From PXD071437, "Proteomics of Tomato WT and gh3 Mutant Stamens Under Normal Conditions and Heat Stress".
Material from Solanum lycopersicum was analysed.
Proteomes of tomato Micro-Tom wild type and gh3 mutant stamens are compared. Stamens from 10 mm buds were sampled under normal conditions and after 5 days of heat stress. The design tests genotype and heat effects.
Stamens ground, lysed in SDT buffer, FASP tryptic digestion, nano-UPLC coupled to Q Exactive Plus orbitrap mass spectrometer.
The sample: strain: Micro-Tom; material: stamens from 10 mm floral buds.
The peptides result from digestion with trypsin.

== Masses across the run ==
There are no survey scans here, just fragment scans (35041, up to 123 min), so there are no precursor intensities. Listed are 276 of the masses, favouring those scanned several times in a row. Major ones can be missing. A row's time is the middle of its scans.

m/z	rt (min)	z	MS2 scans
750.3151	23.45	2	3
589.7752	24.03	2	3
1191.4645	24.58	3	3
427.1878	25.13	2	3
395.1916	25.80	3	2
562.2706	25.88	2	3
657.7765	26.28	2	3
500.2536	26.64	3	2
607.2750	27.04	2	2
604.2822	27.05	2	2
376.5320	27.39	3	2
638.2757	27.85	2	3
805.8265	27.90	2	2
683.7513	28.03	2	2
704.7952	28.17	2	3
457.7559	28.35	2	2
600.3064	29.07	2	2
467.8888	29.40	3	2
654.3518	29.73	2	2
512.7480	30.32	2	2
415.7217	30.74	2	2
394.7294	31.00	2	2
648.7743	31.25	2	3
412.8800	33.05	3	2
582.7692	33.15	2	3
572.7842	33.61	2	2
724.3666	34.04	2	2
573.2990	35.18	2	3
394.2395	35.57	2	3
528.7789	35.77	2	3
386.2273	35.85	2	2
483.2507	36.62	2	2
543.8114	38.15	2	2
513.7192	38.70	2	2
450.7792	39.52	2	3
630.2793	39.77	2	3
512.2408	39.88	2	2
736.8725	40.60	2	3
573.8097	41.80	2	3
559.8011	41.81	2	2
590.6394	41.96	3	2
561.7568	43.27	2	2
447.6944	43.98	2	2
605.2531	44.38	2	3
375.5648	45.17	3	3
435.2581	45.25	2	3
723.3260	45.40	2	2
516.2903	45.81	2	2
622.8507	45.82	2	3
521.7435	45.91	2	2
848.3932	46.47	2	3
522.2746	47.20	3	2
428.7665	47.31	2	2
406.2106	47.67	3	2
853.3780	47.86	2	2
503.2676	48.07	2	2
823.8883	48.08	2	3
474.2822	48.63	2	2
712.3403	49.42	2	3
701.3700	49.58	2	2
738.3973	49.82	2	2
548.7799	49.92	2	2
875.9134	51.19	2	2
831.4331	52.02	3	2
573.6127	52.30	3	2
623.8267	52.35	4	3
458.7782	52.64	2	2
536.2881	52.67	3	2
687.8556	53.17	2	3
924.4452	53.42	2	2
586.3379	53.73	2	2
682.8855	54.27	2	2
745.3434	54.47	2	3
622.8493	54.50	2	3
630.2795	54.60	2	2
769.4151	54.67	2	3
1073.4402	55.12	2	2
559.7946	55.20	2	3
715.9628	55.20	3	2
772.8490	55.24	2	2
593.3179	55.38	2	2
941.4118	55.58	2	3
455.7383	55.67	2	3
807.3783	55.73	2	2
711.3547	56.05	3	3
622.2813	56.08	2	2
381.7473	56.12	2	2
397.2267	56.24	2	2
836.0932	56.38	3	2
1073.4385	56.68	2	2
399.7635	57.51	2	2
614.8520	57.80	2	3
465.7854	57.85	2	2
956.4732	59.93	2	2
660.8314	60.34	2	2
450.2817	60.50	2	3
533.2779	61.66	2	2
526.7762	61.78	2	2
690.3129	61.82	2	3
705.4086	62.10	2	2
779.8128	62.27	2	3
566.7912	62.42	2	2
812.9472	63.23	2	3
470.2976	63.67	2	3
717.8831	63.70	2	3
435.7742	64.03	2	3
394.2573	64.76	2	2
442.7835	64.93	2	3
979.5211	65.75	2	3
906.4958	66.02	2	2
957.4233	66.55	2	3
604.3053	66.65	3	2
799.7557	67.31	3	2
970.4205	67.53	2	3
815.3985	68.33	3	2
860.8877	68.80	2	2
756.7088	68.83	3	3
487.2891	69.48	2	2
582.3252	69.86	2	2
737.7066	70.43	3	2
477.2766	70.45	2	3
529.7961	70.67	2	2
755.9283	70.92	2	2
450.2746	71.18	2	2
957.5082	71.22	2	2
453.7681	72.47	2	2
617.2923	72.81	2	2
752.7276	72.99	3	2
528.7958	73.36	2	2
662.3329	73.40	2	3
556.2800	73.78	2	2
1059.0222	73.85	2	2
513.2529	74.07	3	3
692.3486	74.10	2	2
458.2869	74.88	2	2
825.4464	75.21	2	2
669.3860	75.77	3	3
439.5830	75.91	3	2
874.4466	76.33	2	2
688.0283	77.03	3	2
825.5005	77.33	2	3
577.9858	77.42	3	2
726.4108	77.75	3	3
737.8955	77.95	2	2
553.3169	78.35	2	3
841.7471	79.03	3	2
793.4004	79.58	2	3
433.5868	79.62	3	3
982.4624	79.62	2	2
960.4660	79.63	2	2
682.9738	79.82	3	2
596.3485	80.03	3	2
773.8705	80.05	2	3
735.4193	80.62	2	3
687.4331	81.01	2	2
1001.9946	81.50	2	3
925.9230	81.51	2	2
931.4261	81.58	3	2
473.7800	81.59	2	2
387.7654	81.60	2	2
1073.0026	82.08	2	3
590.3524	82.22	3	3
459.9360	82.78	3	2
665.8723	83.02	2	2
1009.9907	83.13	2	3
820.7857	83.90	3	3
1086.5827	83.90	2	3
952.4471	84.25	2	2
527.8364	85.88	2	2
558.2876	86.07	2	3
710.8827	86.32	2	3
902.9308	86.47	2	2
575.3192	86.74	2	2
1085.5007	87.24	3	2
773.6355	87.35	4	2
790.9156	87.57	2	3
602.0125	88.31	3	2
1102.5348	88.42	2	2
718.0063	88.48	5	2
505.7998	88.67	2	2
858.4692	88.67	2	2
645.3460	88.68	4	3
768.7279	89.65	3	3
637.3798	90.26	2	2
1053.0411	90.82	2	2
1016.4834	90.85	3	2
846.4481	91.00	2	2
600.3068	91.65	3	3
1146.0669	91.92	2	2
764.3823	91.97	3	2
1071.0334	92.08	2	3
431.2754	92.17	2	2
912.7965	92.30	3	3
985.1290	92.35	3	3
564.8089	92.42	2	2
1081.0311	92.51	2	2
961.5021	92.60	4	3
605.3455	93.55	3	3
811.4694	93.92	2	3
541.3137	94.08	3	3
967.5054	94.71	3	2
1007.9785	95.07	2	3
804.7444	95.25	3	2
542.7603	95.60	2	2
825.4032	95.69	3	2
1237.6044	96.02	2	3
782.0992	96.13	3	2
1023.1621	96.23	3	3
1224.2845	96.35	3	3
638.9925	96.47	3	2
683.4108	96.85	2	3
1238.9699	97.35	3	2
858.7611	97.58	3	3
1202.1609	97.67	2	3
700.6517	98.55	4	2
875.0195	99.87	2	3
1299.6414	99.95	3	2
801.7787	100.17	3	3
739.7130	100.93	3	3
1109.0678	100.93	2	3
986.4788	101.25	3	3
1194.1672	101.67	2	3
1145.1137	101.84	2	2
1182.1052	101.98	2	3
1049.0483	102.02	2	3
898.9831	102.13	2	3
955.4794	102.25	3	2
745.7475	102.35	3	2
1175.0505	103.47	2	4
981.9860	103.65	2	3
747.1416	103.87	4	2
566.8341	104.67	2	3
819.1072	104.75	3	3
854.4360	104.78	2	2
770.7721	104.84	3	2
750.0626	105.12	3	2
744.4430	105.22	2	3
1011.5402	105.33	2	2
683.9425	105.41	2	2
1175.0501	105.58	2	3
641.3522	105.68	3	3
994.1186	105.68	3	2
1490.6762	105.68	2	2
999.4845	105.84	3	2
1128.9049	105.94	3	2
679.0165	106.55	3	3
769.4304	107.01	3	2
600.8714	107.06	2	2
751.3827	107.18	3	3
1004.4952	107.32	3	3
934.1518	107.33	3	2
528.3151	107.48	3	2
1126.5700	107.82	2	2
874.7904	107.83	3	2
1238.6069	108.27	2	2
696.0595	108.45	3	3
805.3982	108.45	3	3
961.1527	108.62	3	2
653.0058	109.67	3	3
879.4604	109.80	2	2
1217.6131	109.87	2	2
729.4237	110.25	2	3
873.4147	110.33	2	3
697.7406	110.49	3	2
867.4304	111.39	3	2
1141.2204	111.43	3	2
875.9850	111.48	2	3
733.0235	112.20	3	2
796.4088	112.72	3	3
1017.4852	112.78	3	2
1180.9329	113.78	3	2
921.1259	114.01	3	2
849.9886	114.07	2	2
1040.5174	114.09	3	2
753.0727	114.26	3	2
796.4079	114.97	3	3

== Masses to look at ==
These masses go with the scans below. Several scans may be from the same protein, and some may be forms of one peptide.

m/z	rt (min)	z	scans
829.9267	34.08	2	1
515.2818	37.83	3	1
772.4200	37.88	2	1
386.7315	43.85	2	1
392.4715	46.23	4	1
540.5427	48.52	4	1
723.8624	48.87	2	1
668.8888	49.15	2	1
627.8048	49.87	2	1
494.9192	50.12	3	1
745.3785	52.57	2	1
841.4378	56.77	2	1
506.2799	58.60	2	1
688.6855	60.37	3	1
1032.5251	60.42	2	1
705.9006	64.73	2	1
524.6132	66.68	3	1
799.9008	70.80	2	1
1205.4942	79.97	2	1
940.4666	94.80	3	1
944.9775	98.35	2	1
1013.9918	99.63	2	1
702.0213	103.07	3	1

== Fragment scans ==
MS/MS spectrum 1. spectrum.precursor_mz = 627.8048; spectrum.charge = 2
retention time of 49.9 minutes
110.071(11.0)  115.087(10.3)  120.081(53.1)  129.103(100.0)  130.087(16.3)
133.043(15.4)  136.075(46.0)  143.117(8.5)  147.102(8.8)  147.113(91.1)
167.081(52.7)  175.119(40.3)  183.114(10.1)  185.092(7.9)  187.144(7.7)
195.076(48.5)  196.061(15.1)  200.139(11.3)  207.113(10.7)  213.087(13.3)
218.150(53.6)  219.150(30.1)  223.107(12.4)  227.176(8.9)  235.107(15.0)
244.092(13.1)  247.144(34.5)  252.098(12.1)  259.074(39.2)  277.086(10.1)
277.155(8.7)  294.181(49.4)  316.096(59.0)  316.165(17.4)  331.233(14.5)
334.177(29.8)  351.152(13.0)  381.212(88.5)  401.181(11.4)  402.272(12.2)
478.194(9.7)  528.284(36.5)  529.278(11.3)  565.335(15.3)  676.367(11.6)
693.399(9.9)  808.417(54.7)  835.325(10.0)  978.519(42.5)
Peaks accounted for:
  129.103 y1-18
  147.113 y1
  316.096 b3-18
  808.417 y7
  218.150 y2
  136.075 immonium Y
  978.519 y9
  259.074 b2-18
  130.087 y1-17
  565.335 y5
  331.233 y3
  213.087 b2-64
  402.272 y4
  676.367 y6-17
  200.139 y2-18
  277.086 b2
  835.325 b7-18
  693.399 y6
  478.194 int DQYA
Best match: EM(ox)GLDQYAIAK
Certainty: 99%
Source protein: CCT-theta (LOC101262749, A0A3Q7EJA6)

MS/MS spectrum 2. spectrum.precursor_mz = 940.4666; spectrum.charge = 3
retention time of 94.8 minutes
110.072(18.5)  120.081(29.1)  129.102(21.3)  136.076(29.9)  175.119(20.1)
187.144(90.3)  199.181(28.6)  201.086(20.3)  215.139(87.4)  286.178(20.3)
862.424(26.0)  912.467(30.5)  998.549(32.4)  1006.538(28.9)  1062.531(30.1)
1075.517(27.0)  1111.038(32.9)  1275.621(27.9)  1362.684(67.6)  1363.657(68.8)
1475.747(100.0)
Peaks accounted for:
  1475.747 y14
  187.144 a2
  215.139 b2
  1362.684 y13
  912.467 y9
  136.076 immonium Y
  1275.621 y12
  1075.517 y10
  129.102 y1-18
  286.178 b3
  201.086 int AE
  110.072 immonium H
Best match: TLAENAGLNAM(ox)EIISSLYAEHASGNVK
Certainty: 90%
Source protein: CCT-theta (LOC101262749, A0A3Q7EJA6)

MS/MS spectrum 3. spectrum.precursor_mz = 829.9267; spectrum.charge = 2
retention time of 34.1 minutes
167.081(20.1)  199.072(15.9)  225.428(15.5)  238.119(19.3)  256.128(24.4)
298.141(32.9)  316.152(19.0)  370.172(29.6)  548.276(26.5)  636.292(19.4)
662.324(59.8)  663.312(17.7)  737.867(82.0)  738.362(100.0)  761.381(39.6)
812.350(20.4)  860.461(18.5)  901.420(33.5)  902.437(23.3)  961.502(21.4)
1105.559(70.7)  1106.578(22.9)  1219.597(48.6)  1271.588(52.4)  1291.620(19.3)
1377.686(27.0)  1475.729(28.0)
Peaks accounted for:
  737.867 y15^2+
  1105.559 y11
  662.324 y6
  1219.597 y12
  761.381 y7
  370.172 int PSAN
  1377.686 y14
  548.276 y5
  256.128 int APS
  961.502 y9
  238.119 int APS-18
  860.461 y8
Best match: IAPSANGSTVVNGSTQR
Certainty: 99%
Source protein: ABC1 atypical kinase-like domain-containing protein (A0A3Q7HCZ4)

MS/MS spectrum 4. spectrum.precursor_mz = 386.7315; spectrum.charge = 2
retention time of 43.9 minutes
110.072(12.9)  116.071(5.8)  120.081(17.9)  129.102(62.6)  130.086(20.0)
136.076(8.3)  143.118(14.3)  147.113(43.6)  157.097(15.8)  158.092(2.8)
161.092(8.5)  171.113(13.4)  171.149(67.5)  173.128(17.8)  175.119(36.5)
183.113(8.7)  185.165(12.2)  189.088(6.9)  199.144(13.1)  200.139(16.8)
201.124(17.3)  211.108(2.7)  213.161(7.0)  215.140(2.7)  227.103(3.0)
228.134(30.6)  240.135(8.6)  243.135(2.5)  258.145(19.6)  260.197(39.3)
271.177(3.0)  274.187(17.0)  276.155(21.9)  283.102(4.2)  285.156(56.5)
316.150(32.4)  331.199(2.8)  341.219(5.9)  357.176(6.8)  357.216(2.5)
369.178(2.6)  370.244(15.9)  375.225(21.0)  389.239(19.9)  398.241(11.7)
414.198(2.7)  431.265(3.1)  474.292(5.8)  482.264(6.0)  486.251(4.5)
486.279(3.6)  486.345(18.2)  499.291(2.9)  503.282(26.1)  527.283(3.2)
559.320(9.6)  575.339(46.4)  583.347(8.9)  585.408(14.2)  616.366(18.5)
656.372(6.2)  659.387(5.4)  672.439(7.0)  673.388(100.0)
Peaks accounted for:
  673.388 y6
  129.102 a2
  285.156 int GLN
  147.113 y1
  503.282 y4
  276.155 y2
  130.086 y1-17
  389.239 y3
  258.145 y2-18
  616.366 y5
  157.097 b2
  398.241 int GLNL
  357.176 int NLE
  341.219 int LNL
  486.251 y4-17
Best match: VGLNLEK
Certainty: 98%
Source protein: CCT-theta (LOC101262749, A0A3Q7EJA6)

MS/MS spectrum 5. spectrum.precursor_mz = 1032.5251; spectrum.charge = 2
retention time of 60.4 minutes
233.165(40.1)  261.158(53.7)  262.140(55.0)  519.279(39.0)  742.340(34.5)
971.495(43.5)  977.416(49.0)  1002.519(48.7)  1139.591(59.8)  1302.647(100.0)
Peaks accounted for:
  1302.647 y11
  1139.591 y10
  262.140 y2
  261.158 b2
  1002.519 y9
  233.165 a2
  519.279 y5
Best match: FLESATIYHNQLQGTVDK
Certainty: 90%
Source protein: Uncharacterized protein (LOC101247450, A0A3Q7HSI3)

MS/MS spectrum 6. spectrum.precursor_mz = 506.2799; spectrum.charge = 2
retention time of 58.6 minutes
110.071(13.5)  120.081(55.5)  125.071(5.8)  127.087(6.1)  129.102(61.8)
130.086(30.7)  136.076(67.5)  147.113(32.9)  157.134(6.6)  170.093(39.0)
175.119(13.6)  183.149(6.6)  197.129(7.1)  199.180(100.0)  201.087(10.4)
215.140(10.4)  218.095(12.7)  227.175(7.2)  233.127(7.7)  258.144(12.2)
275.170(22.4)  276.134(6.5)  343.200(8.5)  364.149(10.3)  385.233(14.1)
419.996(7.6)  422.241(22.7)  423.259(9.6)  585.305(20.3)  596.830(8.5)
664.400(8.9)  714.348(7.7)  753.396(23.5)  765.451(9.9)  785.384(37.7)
Peaks accounted for:
  199.180 a2
  136.076 immonium Y
  129.102 y1-18
  120.081 immonium F
  785.384 y6
  147.113 y1
  130.086 y1-17
  422.241 y3
  275.170 y2
  585.305 y4
  258.144 y2-17
  201.087 int AE
  364.149 int AEY
  714.348 y5
  227.175 b2
  276.134 int FQ
Best match: LIAEYFQK
Certainty: 99%
Source protein: ABC1 atypical kinase-like domain-containing protein (A0A3Q7HCZ4)

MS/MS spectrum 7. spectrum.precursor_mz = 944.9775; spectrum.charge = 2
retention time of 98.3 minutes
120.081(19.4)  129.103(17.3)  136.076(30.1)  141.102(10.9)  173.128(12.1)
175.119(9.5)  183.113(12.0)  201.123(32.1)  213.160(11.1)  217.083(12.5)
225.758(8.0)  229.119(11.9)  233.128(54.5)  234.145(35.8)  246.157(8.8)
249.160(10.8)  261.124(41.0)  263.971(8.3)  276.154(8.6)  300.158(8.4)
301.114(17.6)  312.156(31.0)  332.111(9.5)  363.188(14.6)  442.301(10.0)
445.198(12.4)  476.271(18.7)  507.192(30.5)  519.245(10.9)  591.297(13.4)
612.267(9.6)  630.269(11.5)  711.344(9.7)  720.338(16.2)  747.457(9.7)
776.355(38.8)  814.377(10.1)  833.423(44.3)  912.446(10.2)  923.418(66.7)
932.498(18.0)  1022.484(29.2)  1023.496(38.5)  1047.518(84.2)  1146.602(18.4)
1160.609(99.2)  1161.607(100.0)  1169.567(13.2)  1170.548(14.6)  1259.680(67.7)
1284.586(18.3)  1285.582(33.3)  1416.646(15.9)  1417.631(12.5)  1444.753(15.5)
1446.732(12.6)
Peaks accounted for:
  1161.607 y10 13C
  1160.609 y10
  1047.518 y9
  1259.680 y11
  833.423 y7
  234.145 y2
  201.123 b2
  312.156 b3-18
  476.271 y4
  932.498 y8
  301.114 int DGQ
  129.103 y1-18
  720.338 y6
  1444.753 y13
  363.188 y3
  591.297 y5
  217.083 int SE
  445.198 b4
  173.128 a2
  183.113 b2-18
  229.119 int LD
  630.269 b6
  612.267 b6-18
  332.111 int SED
Best match: LSEDGQVLDVLEDLESK
Certainty: 99%
Source protein: Strictosidine synthase conserved region domain-containing protein (LOC101244135, A0A3Q7JF46)
Probable co-eluting peptide: VLPYMDFVFGNETEAR [z=2] - y1 175.119, b2 213.160, y2 246.157, y7 776.355, y8 923.418, y9 1022.484, b10 1169.567, y11 1284.586

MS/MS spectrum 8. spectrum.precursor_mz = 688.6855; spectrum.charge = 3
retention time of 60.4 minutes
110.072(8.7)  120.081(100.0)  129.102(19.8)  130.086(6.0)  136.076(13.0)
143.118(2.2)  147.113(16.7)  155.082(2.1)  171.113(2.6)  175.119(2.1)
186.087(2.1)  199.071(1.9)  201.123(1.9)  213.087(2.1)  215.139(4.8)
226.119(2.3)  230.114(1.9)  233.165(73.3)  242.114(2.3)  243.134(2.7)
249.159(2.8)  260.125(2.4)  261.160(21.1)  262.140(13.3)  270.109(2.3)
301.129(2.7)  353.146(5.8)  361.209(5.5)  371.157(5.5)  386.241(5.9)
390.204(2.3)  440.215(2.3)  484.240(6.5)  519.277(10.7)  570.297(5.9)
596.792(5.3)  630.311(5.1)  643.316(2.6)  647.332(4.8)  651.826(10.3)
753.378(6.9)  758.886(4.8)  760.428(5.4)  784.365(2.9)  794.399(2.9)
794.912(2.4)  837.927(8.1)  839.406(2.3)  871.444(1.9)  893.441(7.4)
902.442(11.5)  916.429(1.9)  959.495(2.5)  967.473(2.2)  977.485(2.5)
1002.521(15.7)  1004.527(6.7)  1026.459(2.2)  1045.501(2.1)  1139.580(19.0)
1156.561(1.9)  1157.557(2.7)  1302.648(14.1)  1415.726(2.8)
Same neutral mass as scan 5, in a different charge state and at about the same time. Shared peaks include that scan's b2, y2, y5, y9, y10 and y11.
Peaks accounted for:
  120.081 immonium F
  233.165 a2
  261.160 b2
  129.102 y1-18
  1139.580 y10
  147.113 y1
  1002.521 y9
  1302.648 y11
  262.140 y2
  136.076 immonium Y
  902.442 y16^2+
  519.277 y5
  651.826 y11^2+
  110.072 immonium H
  837.927 y15^2+
  893.441 b16-17^2+
  130.086 y1-17
  570.297 y10^2+
  361.209 y3
  630.311 y6-17
  215.139 int TI
  758.886 y13^2+
  647.332 y6
  1415.726 y12
  301.129 int YH
  243.134 int LE
  643.316 y11-17^2+
  260.125 int SAT
  242.114 int SAT-18
  390.204 b3
  186.087 int QG
  201.123 int TV
  871.444 y8-17
Best match: FLESATIYHNQLQGTVDK
Certainty: 99%
Source protein: Uncharacterized protein (LOC101247450, A0A3Q7HSI3)

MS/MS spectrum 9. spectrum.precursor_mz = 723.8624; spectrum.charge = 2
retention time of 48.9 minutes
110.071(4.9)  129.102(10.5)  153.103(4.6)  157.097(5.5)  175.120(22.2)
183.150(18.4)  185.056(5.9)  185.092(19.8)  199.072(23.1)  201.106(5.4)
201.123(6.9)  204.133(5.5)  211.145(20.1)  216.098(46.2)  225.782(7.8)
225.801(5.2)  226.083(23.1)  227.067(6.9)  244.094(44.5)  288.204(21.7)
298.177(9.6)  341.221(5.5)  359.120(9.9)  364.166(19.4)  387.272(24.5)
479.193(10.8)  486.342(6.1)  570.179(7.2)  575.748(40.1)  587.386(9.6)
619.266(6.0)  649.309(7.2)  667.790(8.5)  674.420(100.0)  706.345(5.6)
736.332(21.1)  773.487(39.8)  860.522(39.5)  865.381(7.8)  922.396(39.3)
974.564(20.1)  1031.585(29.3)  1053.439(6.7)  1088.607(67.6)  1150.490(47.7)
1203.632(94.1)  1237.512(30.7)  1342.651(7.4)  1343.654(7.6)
Peaks accounted for:
  674.420 y6
  1203.632 y12
  1088.607 y11
  216.098 a2
  244.094 b2
  773.487 y7
  860.522 y8
  1031.585 y10
  387.272 y3
  226.083 b2-18
  175.120 y1
  288.204 y2
  974.564 y9
  359.120 b3
  587.386 y5
  570.179 b6-17
  227.067 b2-17
  201.123 int TV
  486.342 y4
Best match: NEDGGNSVSTVVLR
Certainty: 99%
Source protein: CCT-theta (LOC101262749, A0A3Q7EJA6)
Probable co-eluting peptide: LPSPMGESAVDC(cam)GK [z=2] - y2 204.133, b2 211.145, b3 298.177, y3 364.166, y4 479.193, y7 736.332, y9 922.396, y10 1053.439, y11 1150.490, y12 1237.512

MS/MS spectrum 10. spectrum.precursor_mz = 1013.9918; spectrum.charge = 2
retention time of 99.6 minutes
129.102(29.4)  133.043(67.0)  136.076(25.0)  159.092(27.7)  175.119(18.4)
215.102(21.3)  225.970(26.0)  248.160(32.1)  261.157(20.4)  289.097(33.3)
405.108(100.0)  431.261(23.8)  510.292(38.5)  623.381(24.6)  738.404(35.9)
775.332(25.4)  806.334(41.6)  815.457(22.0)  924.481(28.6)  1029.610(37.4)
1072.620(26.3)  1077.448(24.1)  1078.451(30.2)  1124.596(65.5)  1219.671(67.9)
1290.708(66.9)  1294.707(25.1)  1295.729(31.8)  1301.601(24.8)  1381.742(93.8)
Peaks accounted for:
  405.108 int C(cam)ED
  1381.742 y12
  1219.671 y10-18
  133.043 immonium C(cam)
  1124.596 y9
  510.292 y4
  738.404 y6
  289.097 b3
  248.160 y2
  129.102 y1-18
  924.481 y7
  159.092 immonium W
  1294.707 y11
  136.076 immonium Y
  623.381 y5
Best match: GAC(cam)EDISGLSIWDLYVTK
Certainty: 99%
Source protein: CCT-theta (LOC101262749, A0A3Q7EJA6)

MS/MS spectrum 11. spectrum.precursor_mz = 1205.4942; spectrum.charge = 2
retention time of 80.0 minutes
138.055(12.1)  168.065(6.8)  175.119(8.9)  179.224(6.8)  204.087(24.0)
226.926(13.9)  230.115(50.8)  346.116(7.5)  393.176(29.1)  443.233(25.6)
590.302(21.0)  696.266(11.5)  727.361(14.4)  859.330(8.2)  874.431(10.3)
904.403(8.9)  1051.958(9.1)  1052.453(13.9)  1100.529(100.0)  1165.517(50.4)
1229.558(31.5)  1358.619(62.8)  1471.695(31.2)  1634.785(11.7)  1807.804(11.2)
Peaks accounted for: none
Best match: unknown

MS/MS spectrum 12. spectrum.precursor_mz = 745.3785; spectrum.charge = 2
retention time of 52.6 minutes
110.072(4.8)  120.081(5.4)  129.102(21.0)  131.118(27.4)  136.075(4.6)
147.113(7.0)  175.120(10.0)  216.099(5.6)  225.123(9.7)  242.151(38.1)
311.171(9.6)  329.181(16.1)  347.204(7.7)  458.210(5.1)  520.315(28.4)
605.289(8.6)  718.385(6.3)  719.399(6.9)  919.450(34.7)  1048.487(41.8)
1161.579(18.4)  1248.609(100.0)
Peaks accounted for:
  1248.609 y11
  1048.487 y9
  242.151 b2
  919.450 y8
  1161.579 y10
  329.181 b3
  175.120 y1
  225.123 b2-17
  311.171 b3-18
  605.289 y5
  347.204 y3
  216.099 int QS
Best match: IQSLESNIEETAR
Certainty: 99%
Source protein: Uncharacterized protein (LOC101247450, A0A3Q7HSI3)

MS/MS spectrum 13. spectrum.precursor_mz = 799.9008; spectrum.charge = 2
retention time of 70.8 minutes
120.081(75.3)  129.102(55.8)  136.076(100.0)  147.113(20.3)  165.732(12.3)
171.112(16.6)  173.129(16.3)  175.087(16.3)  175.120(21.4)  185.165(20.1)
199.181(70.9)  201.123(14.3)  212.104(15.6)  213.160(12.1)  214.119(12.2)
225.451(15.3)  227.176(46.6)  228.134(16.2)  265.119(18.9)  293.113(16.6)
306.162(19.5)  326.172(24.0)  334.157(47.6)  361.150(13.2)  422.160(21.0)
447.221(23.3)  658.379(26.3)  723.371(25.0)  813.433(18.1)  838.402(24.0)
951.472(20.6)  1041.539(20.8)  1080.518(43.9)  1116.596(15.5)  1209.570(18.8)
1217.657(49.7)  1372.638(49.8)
Peaks accounted for:
  136.076 immonium Y
  199.181 a2
  129.102 y1-18
  1372.638 y11
  227.176 b2
  1080.518 y9
  723.371 y6
  838.402 y7
  447.221 y4
  951.472 y8
  147.113 y1
  265.119 int YE-28
  1209.570 y10
  293.113 int YE
  228.134 int IN
Best match: ILYEEIDYINEGK
Certainty: 99%
Source protein: ABC1 atypical kinase-like domain-containing protein (A0A3Q7HCZ4)

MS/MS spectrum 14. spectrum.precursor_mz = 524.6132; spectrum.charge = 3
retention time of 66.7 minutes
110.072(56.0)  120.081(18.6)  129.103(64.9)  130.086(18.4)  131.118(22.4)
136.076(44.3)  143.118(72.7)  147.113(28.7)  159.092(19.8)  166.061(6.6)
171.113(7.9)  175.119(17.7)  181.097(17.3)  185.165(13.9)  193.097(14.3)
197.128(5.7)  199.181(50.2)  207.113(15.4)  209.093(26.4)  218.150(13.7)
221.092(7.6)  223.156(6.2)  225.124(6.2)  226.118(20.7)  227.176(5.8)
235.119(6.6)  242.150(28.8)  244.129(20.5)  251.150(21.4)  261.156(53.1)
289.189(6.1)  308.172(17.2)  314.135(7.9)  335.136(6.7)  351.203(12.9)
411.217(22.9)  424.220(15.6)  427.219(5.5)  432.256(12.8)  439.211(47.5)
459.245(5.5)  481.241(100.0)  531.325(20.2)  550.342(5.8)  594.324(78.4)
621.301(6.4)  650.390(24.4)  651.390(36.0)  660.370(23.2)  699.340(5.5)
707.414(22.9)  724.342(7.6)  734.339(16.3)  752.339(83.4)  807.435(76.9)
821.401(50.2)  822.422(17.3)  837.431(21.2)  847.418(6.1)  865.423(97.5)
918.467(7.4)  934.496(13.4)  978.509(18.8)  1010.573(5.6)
Peaks accounted for:
  481.241 y4
  865.423 b8
  752.339 b7
  594.324 y5
  143.118 int GL-28
  129.103 y1-18
  110.072 immonium H
  261.156 y2
  199.181 int II-28
  439.211 b4
  136.076 immonium Y
  147.113 y1
  411.217 a4
  707.414 y6
  251.150 int LH
  837.431 a8
  244.129 y2-17
  978.509 b9
  130.086 y1-17
  308.172 int GLH
  424.220 y3
  193.097 int GY-28
  171.113 int GL
  314.135 int PSE
  221.092 int GY
  724.342 a7
  335.136 int GYN
  235.119 int HP
  223.156 int LH-28
  847.418 b8-18
  227.176 int II
  427.219 int PSEI
Best match: MGLHPSEIIIGYNK
Certainty: 99%
Source protein: CCT-theta (LOC101262749, A0A3Q7EJA6)

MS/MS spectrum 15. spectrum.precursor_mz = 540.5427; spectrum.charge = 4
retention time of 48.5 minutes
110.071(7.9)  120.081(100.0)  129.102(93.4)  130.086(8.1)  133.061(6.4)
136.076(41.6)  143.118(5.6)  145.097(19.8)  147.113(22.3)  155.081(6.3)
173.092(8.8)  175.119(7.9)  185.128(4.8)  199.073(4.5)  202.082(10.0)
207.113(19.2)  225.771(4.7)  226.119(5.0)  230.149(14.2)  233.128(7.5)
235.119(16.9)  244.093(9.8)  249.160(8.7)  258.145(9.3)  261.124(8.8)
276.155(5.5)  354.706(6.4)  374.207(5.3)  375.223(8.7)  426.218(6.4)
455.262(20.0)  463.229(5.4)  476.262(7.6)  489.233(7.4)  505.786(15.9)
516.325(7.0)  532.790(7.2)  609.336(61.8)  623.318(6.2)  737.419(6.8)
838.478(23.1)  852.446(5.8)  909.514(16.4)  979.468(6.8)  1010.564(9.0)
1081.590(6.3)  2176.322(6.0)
Peaks accounted for:
  120.081 immonium F
  129.102 y1-18
  609.336 y5
  136.076 immonium Y
  838.478 y7
  147.113 y1
  455.262 y8^2+
  145.097 int AT-28
  207.113 a2
  235.119 int PH
  909.514 y8
  505.786 y9^2+
  230.149 int TK
  244.093 int DQ
  258.145 y2-18
  1010.564 y9
  261.124 int PY
  173.092 int AT
  375.223 y3
  130.086 y1-17
  110.071 immonium H
  233.128 int PY-28
  489.233 int PYID
  532.790 y10-17^2+
  426.218 b7^2+
  1081.590 y10
  155.081 int AT-18
  623.318 b5
  276.155 y2
  463.229 int PHVE
  374.207 int PYI
Best match: FSKPYIDQVATATKPHVEK
Certainty: 99%
Source protein: Uncharacterized protein (LOC101247450, A0A3Q7HSI3)

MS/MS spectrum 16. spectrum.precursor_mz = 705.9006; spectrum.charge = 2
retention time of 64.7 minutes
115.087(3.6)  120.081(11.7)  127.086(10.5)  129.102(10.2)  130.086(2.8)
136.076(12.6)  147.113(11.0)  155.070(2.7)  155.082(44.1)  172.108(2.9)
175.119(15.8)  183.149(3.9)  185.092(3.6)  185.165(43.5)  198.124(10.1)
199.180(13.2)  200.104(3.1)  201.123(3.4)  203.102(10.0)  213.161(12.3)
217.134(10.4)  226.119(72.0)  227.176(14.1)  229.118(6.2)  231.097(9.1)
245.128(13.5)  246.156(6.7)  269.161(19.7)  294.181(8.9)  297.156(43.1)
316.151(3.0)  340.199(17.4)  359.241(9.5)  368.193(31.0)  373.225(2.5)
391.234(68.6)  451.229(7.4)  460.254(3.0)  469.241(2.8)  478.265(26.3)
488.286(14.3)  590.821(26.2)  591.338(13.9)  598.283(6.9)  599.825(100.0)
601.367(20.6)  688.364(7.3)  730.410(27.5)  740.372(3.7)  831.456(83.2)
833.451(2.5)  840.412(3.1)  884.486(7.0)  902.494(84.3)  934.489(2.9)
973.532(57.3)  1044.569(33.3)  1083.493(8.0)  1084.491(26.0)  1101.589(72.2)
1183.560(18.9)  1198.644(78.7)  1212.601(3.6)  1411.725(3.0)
Peaks accounted for:
  599.825 y12^2+
  902.494 y8
  831.456 y7
  1198.644 y12
  1101.589 y11
  226.119 int PGA
  973.532 y9
  155.082 int PG
  185.165 a2
  297.156 int PGAA
  1044.569 y10
  368.193 int PGAAA
  730.410 y6
  478.265 y9-18^2+
  590.821 y12-18^2+
  601.367 y5
  175.119 y1
  488.286 y4
  213.161 b2
  127.086 int PG-28
  203.102 int TE-28
  359.241 y3
  231.097 int TE
  884.486 y8-18
  246.156 y2
  200.104 int GAA
  469.241 int PGAAAT
Best match: IVPGAAATEIELAR
Certainty: 99%
Source protein: CCT-theta (LOC101262749, A0A3Q7EJA6)

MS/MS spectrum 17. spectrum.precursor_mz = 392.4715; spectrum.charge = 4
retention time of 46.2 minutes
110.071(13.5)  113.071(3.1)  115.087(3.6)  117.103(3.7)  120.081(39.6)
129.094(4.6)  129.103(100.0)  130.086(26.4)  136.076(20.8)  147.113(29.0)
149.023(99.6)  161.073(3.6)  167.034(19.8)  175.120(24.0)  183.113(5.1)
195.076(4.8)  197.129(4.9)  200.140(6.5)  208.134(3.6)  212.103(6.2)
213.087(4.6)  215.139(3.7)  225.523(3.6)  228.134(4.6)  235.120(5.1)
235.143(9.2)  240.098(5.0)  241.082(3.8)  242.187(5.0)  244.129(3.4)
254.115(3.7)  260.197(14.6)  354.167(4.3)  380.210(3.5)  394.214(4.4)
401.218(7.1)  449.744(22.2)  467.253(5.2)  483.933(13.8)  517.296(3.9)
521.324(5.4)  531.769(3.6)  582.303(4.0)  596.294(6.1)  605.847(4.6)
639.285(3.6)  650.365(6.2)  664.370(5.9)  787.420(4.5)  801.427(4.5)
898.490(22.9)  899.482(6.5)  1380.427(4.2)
Peaks accounted for:
  129.103 y1-18
  120.081 immonium F
  147.113 y1
  130.086 y1-17
  898.490 y7
  449.744 y7^2+
  260.197 y2
  110.071 immonium H
  401.218 y6^2+
  200.140 a2
  664.370 y5
  242.187 y2-18
  228.134 b2
  605.847 y10^2+
  801.427 y6
  517.296 y4
  639.285 int PHFQE
Best match: VQELAKPHFQELK
Certainty: 99%
Source protein: Uncharacterized protein (LOC101247450, A0A3Q7HSI3)

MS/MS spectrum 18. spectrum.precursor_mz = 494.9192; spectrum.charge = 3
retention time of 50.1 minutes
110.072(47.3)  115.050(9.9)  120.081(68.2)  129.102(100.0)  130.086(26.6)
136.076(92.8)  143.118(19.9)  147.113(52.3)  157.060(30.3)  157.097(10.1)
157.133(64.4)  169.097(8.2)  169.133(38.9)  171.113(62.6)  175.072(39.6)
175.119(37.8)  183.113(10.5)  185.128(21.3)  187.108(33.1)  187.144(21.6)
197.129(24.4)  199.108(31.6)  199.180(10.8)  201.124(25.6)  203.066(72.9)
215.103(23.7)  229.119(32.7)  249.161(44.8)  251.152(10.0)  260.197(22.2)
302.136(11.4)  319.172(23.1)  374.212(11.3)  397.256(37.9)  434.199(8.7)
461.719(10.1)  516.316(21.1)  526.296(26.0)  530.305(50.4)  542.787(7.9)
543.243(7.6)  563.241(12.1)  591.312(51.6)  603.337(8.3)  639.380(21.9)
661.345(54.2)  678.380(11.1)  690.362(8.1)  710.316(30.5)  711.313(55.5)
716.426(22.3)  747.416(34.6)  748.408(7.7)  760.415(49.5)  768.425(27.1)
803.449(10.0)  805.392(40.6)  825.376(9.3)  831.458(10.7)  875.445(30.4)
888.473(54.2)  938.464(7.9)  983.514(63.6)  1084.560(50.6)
Peaks accounted for:
  129.102 y1-18
  203.066 b2
  983.514 y8
  147.113 y1
  591.312 y10^2+
  1084.560 y9
  110.072 immonium H
  175.072 a2
  397.256 y3
  768.425 y6
  130.086 y1-17
  526.296 y4
  260.197 y2
  639.380 y5
  302.136 b3
  542.787 y9^2+
  543.243 int PTSQE
Best match: SDVPTSQELEHLK
Certainty: 99%
Source protein: Uncharacterized protein (LOC101247450, A0A3Q7HSI3)
Probable co-eluting peptide: LDVMLQNR [z=2] - y1 175.119, b2 229.119, y4 530.305, y5 661.345, y6 760.415, y7 875.445

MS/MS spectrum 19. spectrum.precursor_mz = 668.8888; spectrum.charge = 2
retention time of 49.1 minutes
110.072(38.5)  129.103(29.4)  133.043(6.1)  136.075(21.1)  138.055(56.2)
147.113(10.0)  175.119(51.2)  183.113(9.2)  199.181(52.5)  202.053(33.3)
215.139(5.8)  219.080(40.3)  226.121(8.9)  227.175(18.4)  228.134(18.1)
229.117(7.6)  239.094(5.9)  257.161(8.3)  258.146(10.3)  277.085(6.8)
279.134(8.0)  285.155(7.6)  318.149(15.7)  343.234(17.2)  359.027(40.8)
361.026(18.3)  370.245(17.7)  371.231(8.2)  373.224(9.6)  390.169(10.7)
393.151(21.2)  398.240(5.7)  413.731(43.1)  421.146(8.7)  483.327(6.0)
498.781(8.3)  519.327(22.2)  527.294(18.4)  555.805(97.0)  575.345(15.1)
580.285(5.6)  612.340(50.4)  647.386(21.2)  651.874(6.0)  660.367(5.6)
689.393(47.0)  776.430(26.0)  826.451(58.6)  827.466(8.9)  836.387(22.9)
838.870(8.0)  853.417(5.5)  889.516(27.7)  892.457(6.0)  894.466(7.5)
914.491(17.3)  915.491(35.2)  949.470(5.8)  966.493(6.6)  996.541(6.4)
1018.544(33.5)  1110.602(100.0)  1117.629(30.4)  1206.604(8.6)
Peaks accounted for:
  1110.602 y11
  555.805 y11^2+
  826.451 y7
  199.181 a2
  175.119 y1
  612.340 y12^2+
  689.393 y6
  413.731 y7^2+
  110.072 immonium H
  227.175 b2
  527.294 y10^2+
  228.134 int LGG
  370.245 y3-17
  575.345 y5
  498.781 y9^2+
  257.161 y2-17
  285.155 int LGGG
  215.139 int TI
  398.240 b5
  660.367 p-17^2+
Best match: LLGGGLHNSTIVR
Certainty: 99%
Source protein: CCT-theta (LOC101262749, A0A3Q7EJA6)

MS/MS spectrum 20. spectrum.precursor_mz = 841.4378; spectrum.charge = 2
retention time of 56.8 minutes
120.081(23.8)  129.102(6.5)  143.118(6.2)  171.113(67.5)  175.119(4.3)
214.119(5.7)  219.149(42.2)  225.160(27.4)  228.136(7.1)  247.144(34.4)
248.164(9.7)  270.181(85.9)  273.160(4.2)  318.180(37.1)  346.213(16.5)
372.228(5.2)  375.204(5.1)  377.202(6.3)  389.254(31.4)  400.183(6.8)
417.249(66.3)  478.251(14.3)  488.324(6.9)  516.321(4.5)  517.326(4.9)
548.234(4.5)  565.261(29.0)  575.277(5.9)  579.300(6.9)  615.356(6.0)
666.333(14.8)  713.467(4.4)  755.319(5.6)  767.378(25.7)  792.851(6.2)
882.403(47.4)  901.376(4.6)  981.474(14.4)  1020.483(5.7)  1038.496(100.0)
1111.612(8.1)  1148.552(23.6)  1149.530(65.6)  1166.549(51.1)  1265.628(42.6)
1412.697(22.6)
Peaks accounted for:
  1038.496 y10
  270.181 b3
  171.113 b2
  417.249 b4
  1149.530 y11-17
  1166.549 y11
  882.403 y8
  1265.628 y12
  219.149 int VF-28
  318.180 int AVF
  247.144 int VF
  389.254 a4
  767.378 y7
  120.081 immonium F
  1148.552 y11-18
  1412.697 y13
  346.213 int VFV
  666.333 y6
  981.474 y9
  478.251 y4
  248.164 y2
  228.136 int VQ
  579.300 y5
  488.324 a5
  400.183 int QGVD
  129.102 y1-18
  377.202 y3
  143.118 a2
  1020.483 y10-18
  375.204 int FVQ
  516.321 b5
Best match: VAVFVQGVDTSTTETK
Certainty: 99%
Source protein: CCT-theta (LOC101262749, A0A3Q7EJA6)

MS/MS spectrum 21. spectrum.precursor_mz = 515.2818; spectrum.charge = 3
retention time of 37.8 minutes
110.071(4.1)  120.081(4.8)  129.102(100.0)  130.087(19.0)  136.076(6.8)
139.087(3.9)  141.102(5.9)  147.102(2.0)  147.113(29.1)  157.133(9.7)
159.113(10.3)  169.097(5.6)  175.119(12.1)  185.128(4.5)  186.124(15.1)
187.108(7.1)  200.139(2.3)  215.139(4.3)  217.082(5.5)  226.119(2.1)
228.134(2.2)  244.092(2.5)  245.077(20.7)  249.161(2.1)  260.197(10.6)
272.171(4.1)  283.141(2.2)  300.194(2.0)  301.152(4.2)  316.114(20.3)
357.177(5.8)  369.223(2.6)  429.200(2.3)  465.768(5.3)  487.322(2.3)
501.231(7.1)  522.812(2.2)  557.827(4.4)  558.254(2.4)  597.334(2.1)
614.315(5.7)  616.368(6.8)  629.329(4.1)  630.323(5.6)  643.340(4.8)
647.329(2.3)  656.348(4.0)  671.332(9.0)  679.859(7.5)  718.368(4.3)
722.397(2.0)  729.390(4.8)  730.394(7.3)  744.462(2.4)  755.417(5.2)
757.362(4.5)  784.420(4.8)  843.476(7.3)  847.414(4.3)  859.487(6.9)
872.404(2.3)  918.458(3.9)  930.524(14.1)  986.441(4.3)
Peaks accounted for:
  129.102 y1-18
  147.113 y1
  316.114 int DEA
  130.087 y1-17
  186.124 b2
  930.524 y8
  260.197 y2
  679.859 y12^2+
  501.231 b5
  859.487 y7
  616.368 y5
  357.177 int ENI
  614.315 b6
  169.097 b2-17
  465.768 y8^2+
  557.827 y10^2+
  301.152 b3
  744.462 y6
  429.200 int DEAI
  487.322 y4
  283.141 b3-18
Best match: GKDEAIADKENIIK
Certainty: 99%
Source protein: Uncharacterized protein (LOC101247450, A0A3Q7HSI3)

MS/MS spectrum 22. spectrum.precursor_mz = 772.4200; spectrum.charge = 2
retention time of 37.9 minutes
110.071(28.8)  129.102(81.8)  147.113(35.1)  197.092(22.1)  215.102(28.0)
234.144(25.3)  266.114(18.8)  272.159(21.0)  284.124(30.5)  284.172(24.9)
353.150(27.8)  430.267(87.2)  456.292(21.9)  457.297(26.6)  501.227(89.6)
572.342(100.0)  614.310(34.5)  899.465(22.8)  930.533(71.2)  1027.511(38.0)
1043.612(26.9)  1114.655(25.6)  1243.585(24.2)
Same neutral mass as scan 21, in a different charge state and at about the same time. Shared peaks include that scan's b5, b6, y1 and y8.
Peaks accounted for:
  501.227 b5
  129.102 y1-18
  930.533 y8
  147.113 y1
  614.310 b6
  284.124 b3-17
  1043.612 y9
  1114.655 y10
Best match: GKDEAIADKENIIK
Certainty: 90%
Source protein: Uncharacterized protein (LOC101247450, A0A3Q7HSI3)

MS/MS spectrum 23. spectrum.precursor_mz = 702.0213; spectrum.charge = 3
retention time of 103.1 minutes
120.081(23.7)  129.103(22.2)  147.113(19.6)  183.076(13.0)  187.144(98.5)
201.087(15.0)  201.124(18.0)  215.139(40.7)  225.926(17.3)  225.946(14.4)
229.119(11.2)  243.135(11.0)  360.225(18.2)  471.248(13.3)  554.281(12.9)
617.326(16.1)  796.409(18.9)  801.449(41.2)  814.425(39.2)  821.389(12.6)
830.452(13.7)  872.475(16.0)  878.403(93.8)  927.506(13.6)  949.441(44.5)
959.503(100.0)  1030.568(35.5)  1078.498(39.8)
Peaks accounted for:
  187.144 a2
  878.403 y8
  949.441 y9
  215.139 b2
  1078.498 y10
  814.425 b7
  129.103 y1-18
  147.113 y1
  796.409 b7-18
  360.225 y3
  201.124 int LD-28
  201.087 int EA
  927.506 b8
  471.248 int ELLD
  183.076 int EA-18
  821.389 y7
  229.119 int LD
  243.135 int IE
Best match: TIELLDELVEAGSENMNVK
Certainty: 99%
Source protein: CCT-theta (LOC101262749, A0A3Q7EJA6)
Probable co-eluting peptide: RYPTLQAEIASAAIEALER [z=3] - y5 617.326, y7 801.449, b7 830.452, b8 959.503

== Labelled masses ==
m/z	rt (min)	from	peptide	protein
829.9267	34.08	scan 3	IAPSANGSTVVNGSTQR	ABC1 atypical kinase-like domain-containing protein (A0A3Q7HCZ4)
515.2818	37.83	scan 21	GKDEAIADKENIIK	Uncharacterized protein (A0A3Q7HSI3)
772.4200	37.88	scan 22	GKDEAIADKENIIK	Uncharacterized protein (A0A3Q7HSI3)
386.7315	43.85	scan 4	VGLNLEK	CCT-theta (A0A3Q7EJA6)
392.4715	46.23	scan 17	VQELAKPHFQELK	Uncharacterized protein (A0A3Q7HSI3)
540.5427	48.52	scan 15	FSKPYIDQVATATKPHVEK	Uncharacterized protein (A0A3Q7HSI3)
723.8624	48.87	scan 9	NEDGGNSVSTVVLR	CCT-theta (A0A3Q7EJA6)
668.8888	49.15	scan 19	LLGGGLHNSTIVR	CCT-theta (A0A3Q7EJA6)
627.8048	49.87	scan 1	EM(ox)GLDQYAIAK	CCT-theta (A0A3Q7EJA6)
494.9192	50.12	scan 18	SDVPTSQELEHLK	Uncharacterized protein (A0A3Q7HSI3)
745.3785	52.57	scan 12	IQSLESNIEETAR	Uncharacterized protein (A0A3Q7HSI3)
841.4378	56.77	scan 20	VAVFVQGVDTSTTETK	CCT-theta (A0A3Q7EJA6)
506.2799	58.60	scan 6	LIAEYFQK	ABC1 atypical kinase-like domain-containing protein (A0A3Q7HCZ4)
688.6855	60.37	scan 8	FLESATIYHNQLQGTVDK	Uncharacterized protein (A0A3Q7HSI3)
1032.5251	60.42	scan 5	FLESATIYHNQLQGTVDK	Uncharacterized protein (A0A3Q7HSI3)
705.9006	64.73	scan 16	IVPGAAATEIELAR	CCT-theta (A0A3Q7EJA6)
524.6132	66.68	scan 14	MGLHPSEIIIGYNK	CCT-theta (A0A3Q7EJA6)
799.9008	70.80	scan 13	ILYEEIDYINEGK	ABC1 atypical kinase-like domain-containing protein (A0A3Q7HCZ4)
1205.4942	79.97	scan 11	not assigned	-
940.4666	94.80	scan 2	TLAENAGLNAM(ox)EIISSLYAEHASGNVK	CCT-theta (A0A3Q7EJA6)
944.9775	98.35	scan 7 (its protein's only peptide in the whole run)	LSEDGQVLDVLEDLESK	Strictosidine synthase conserved region domain-containing protein (A0A3Q7JF46) (rests on one peptide)
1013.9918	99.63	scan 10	GAC(cam)EDISGLSIWDLYVTK	CCT-theta (A0A3Q7EJA6)
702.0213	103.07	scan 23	TIELLDELVEAGSENMNVK	CCT-theta (A0A3Q7EJA6)

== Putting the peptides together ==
- Scans 1, 2, 4, 9, 10, 14, 16, 19, 20 and 23: 10 peptides of CCT-theta (LOC101262749, A0A3Q7EJA6). These scans cover residues 116-129, 134-152, 205-217, 237-252, 363-376, 406-419, 428-438 and 449-500 of its 541 residues.
- Scans 3, 6 and 13: 3 peptides of ABC1 atypical kinase-like domain-containing protein (A0A3Q7HCZ4). These scans cover residues 87-103, 311-318 and 339-351 of its 707 residues.
- Scans 5, 8, 12, 15, 17, 18, 21 and 22: 6 peptides of Uncharacterized protein (LOC101247450, A0A3Q7HSI3). These scans cover residues 39-51, 54-66, 70-83, 310-322, 324-342 and 361-378 of its 445 residues.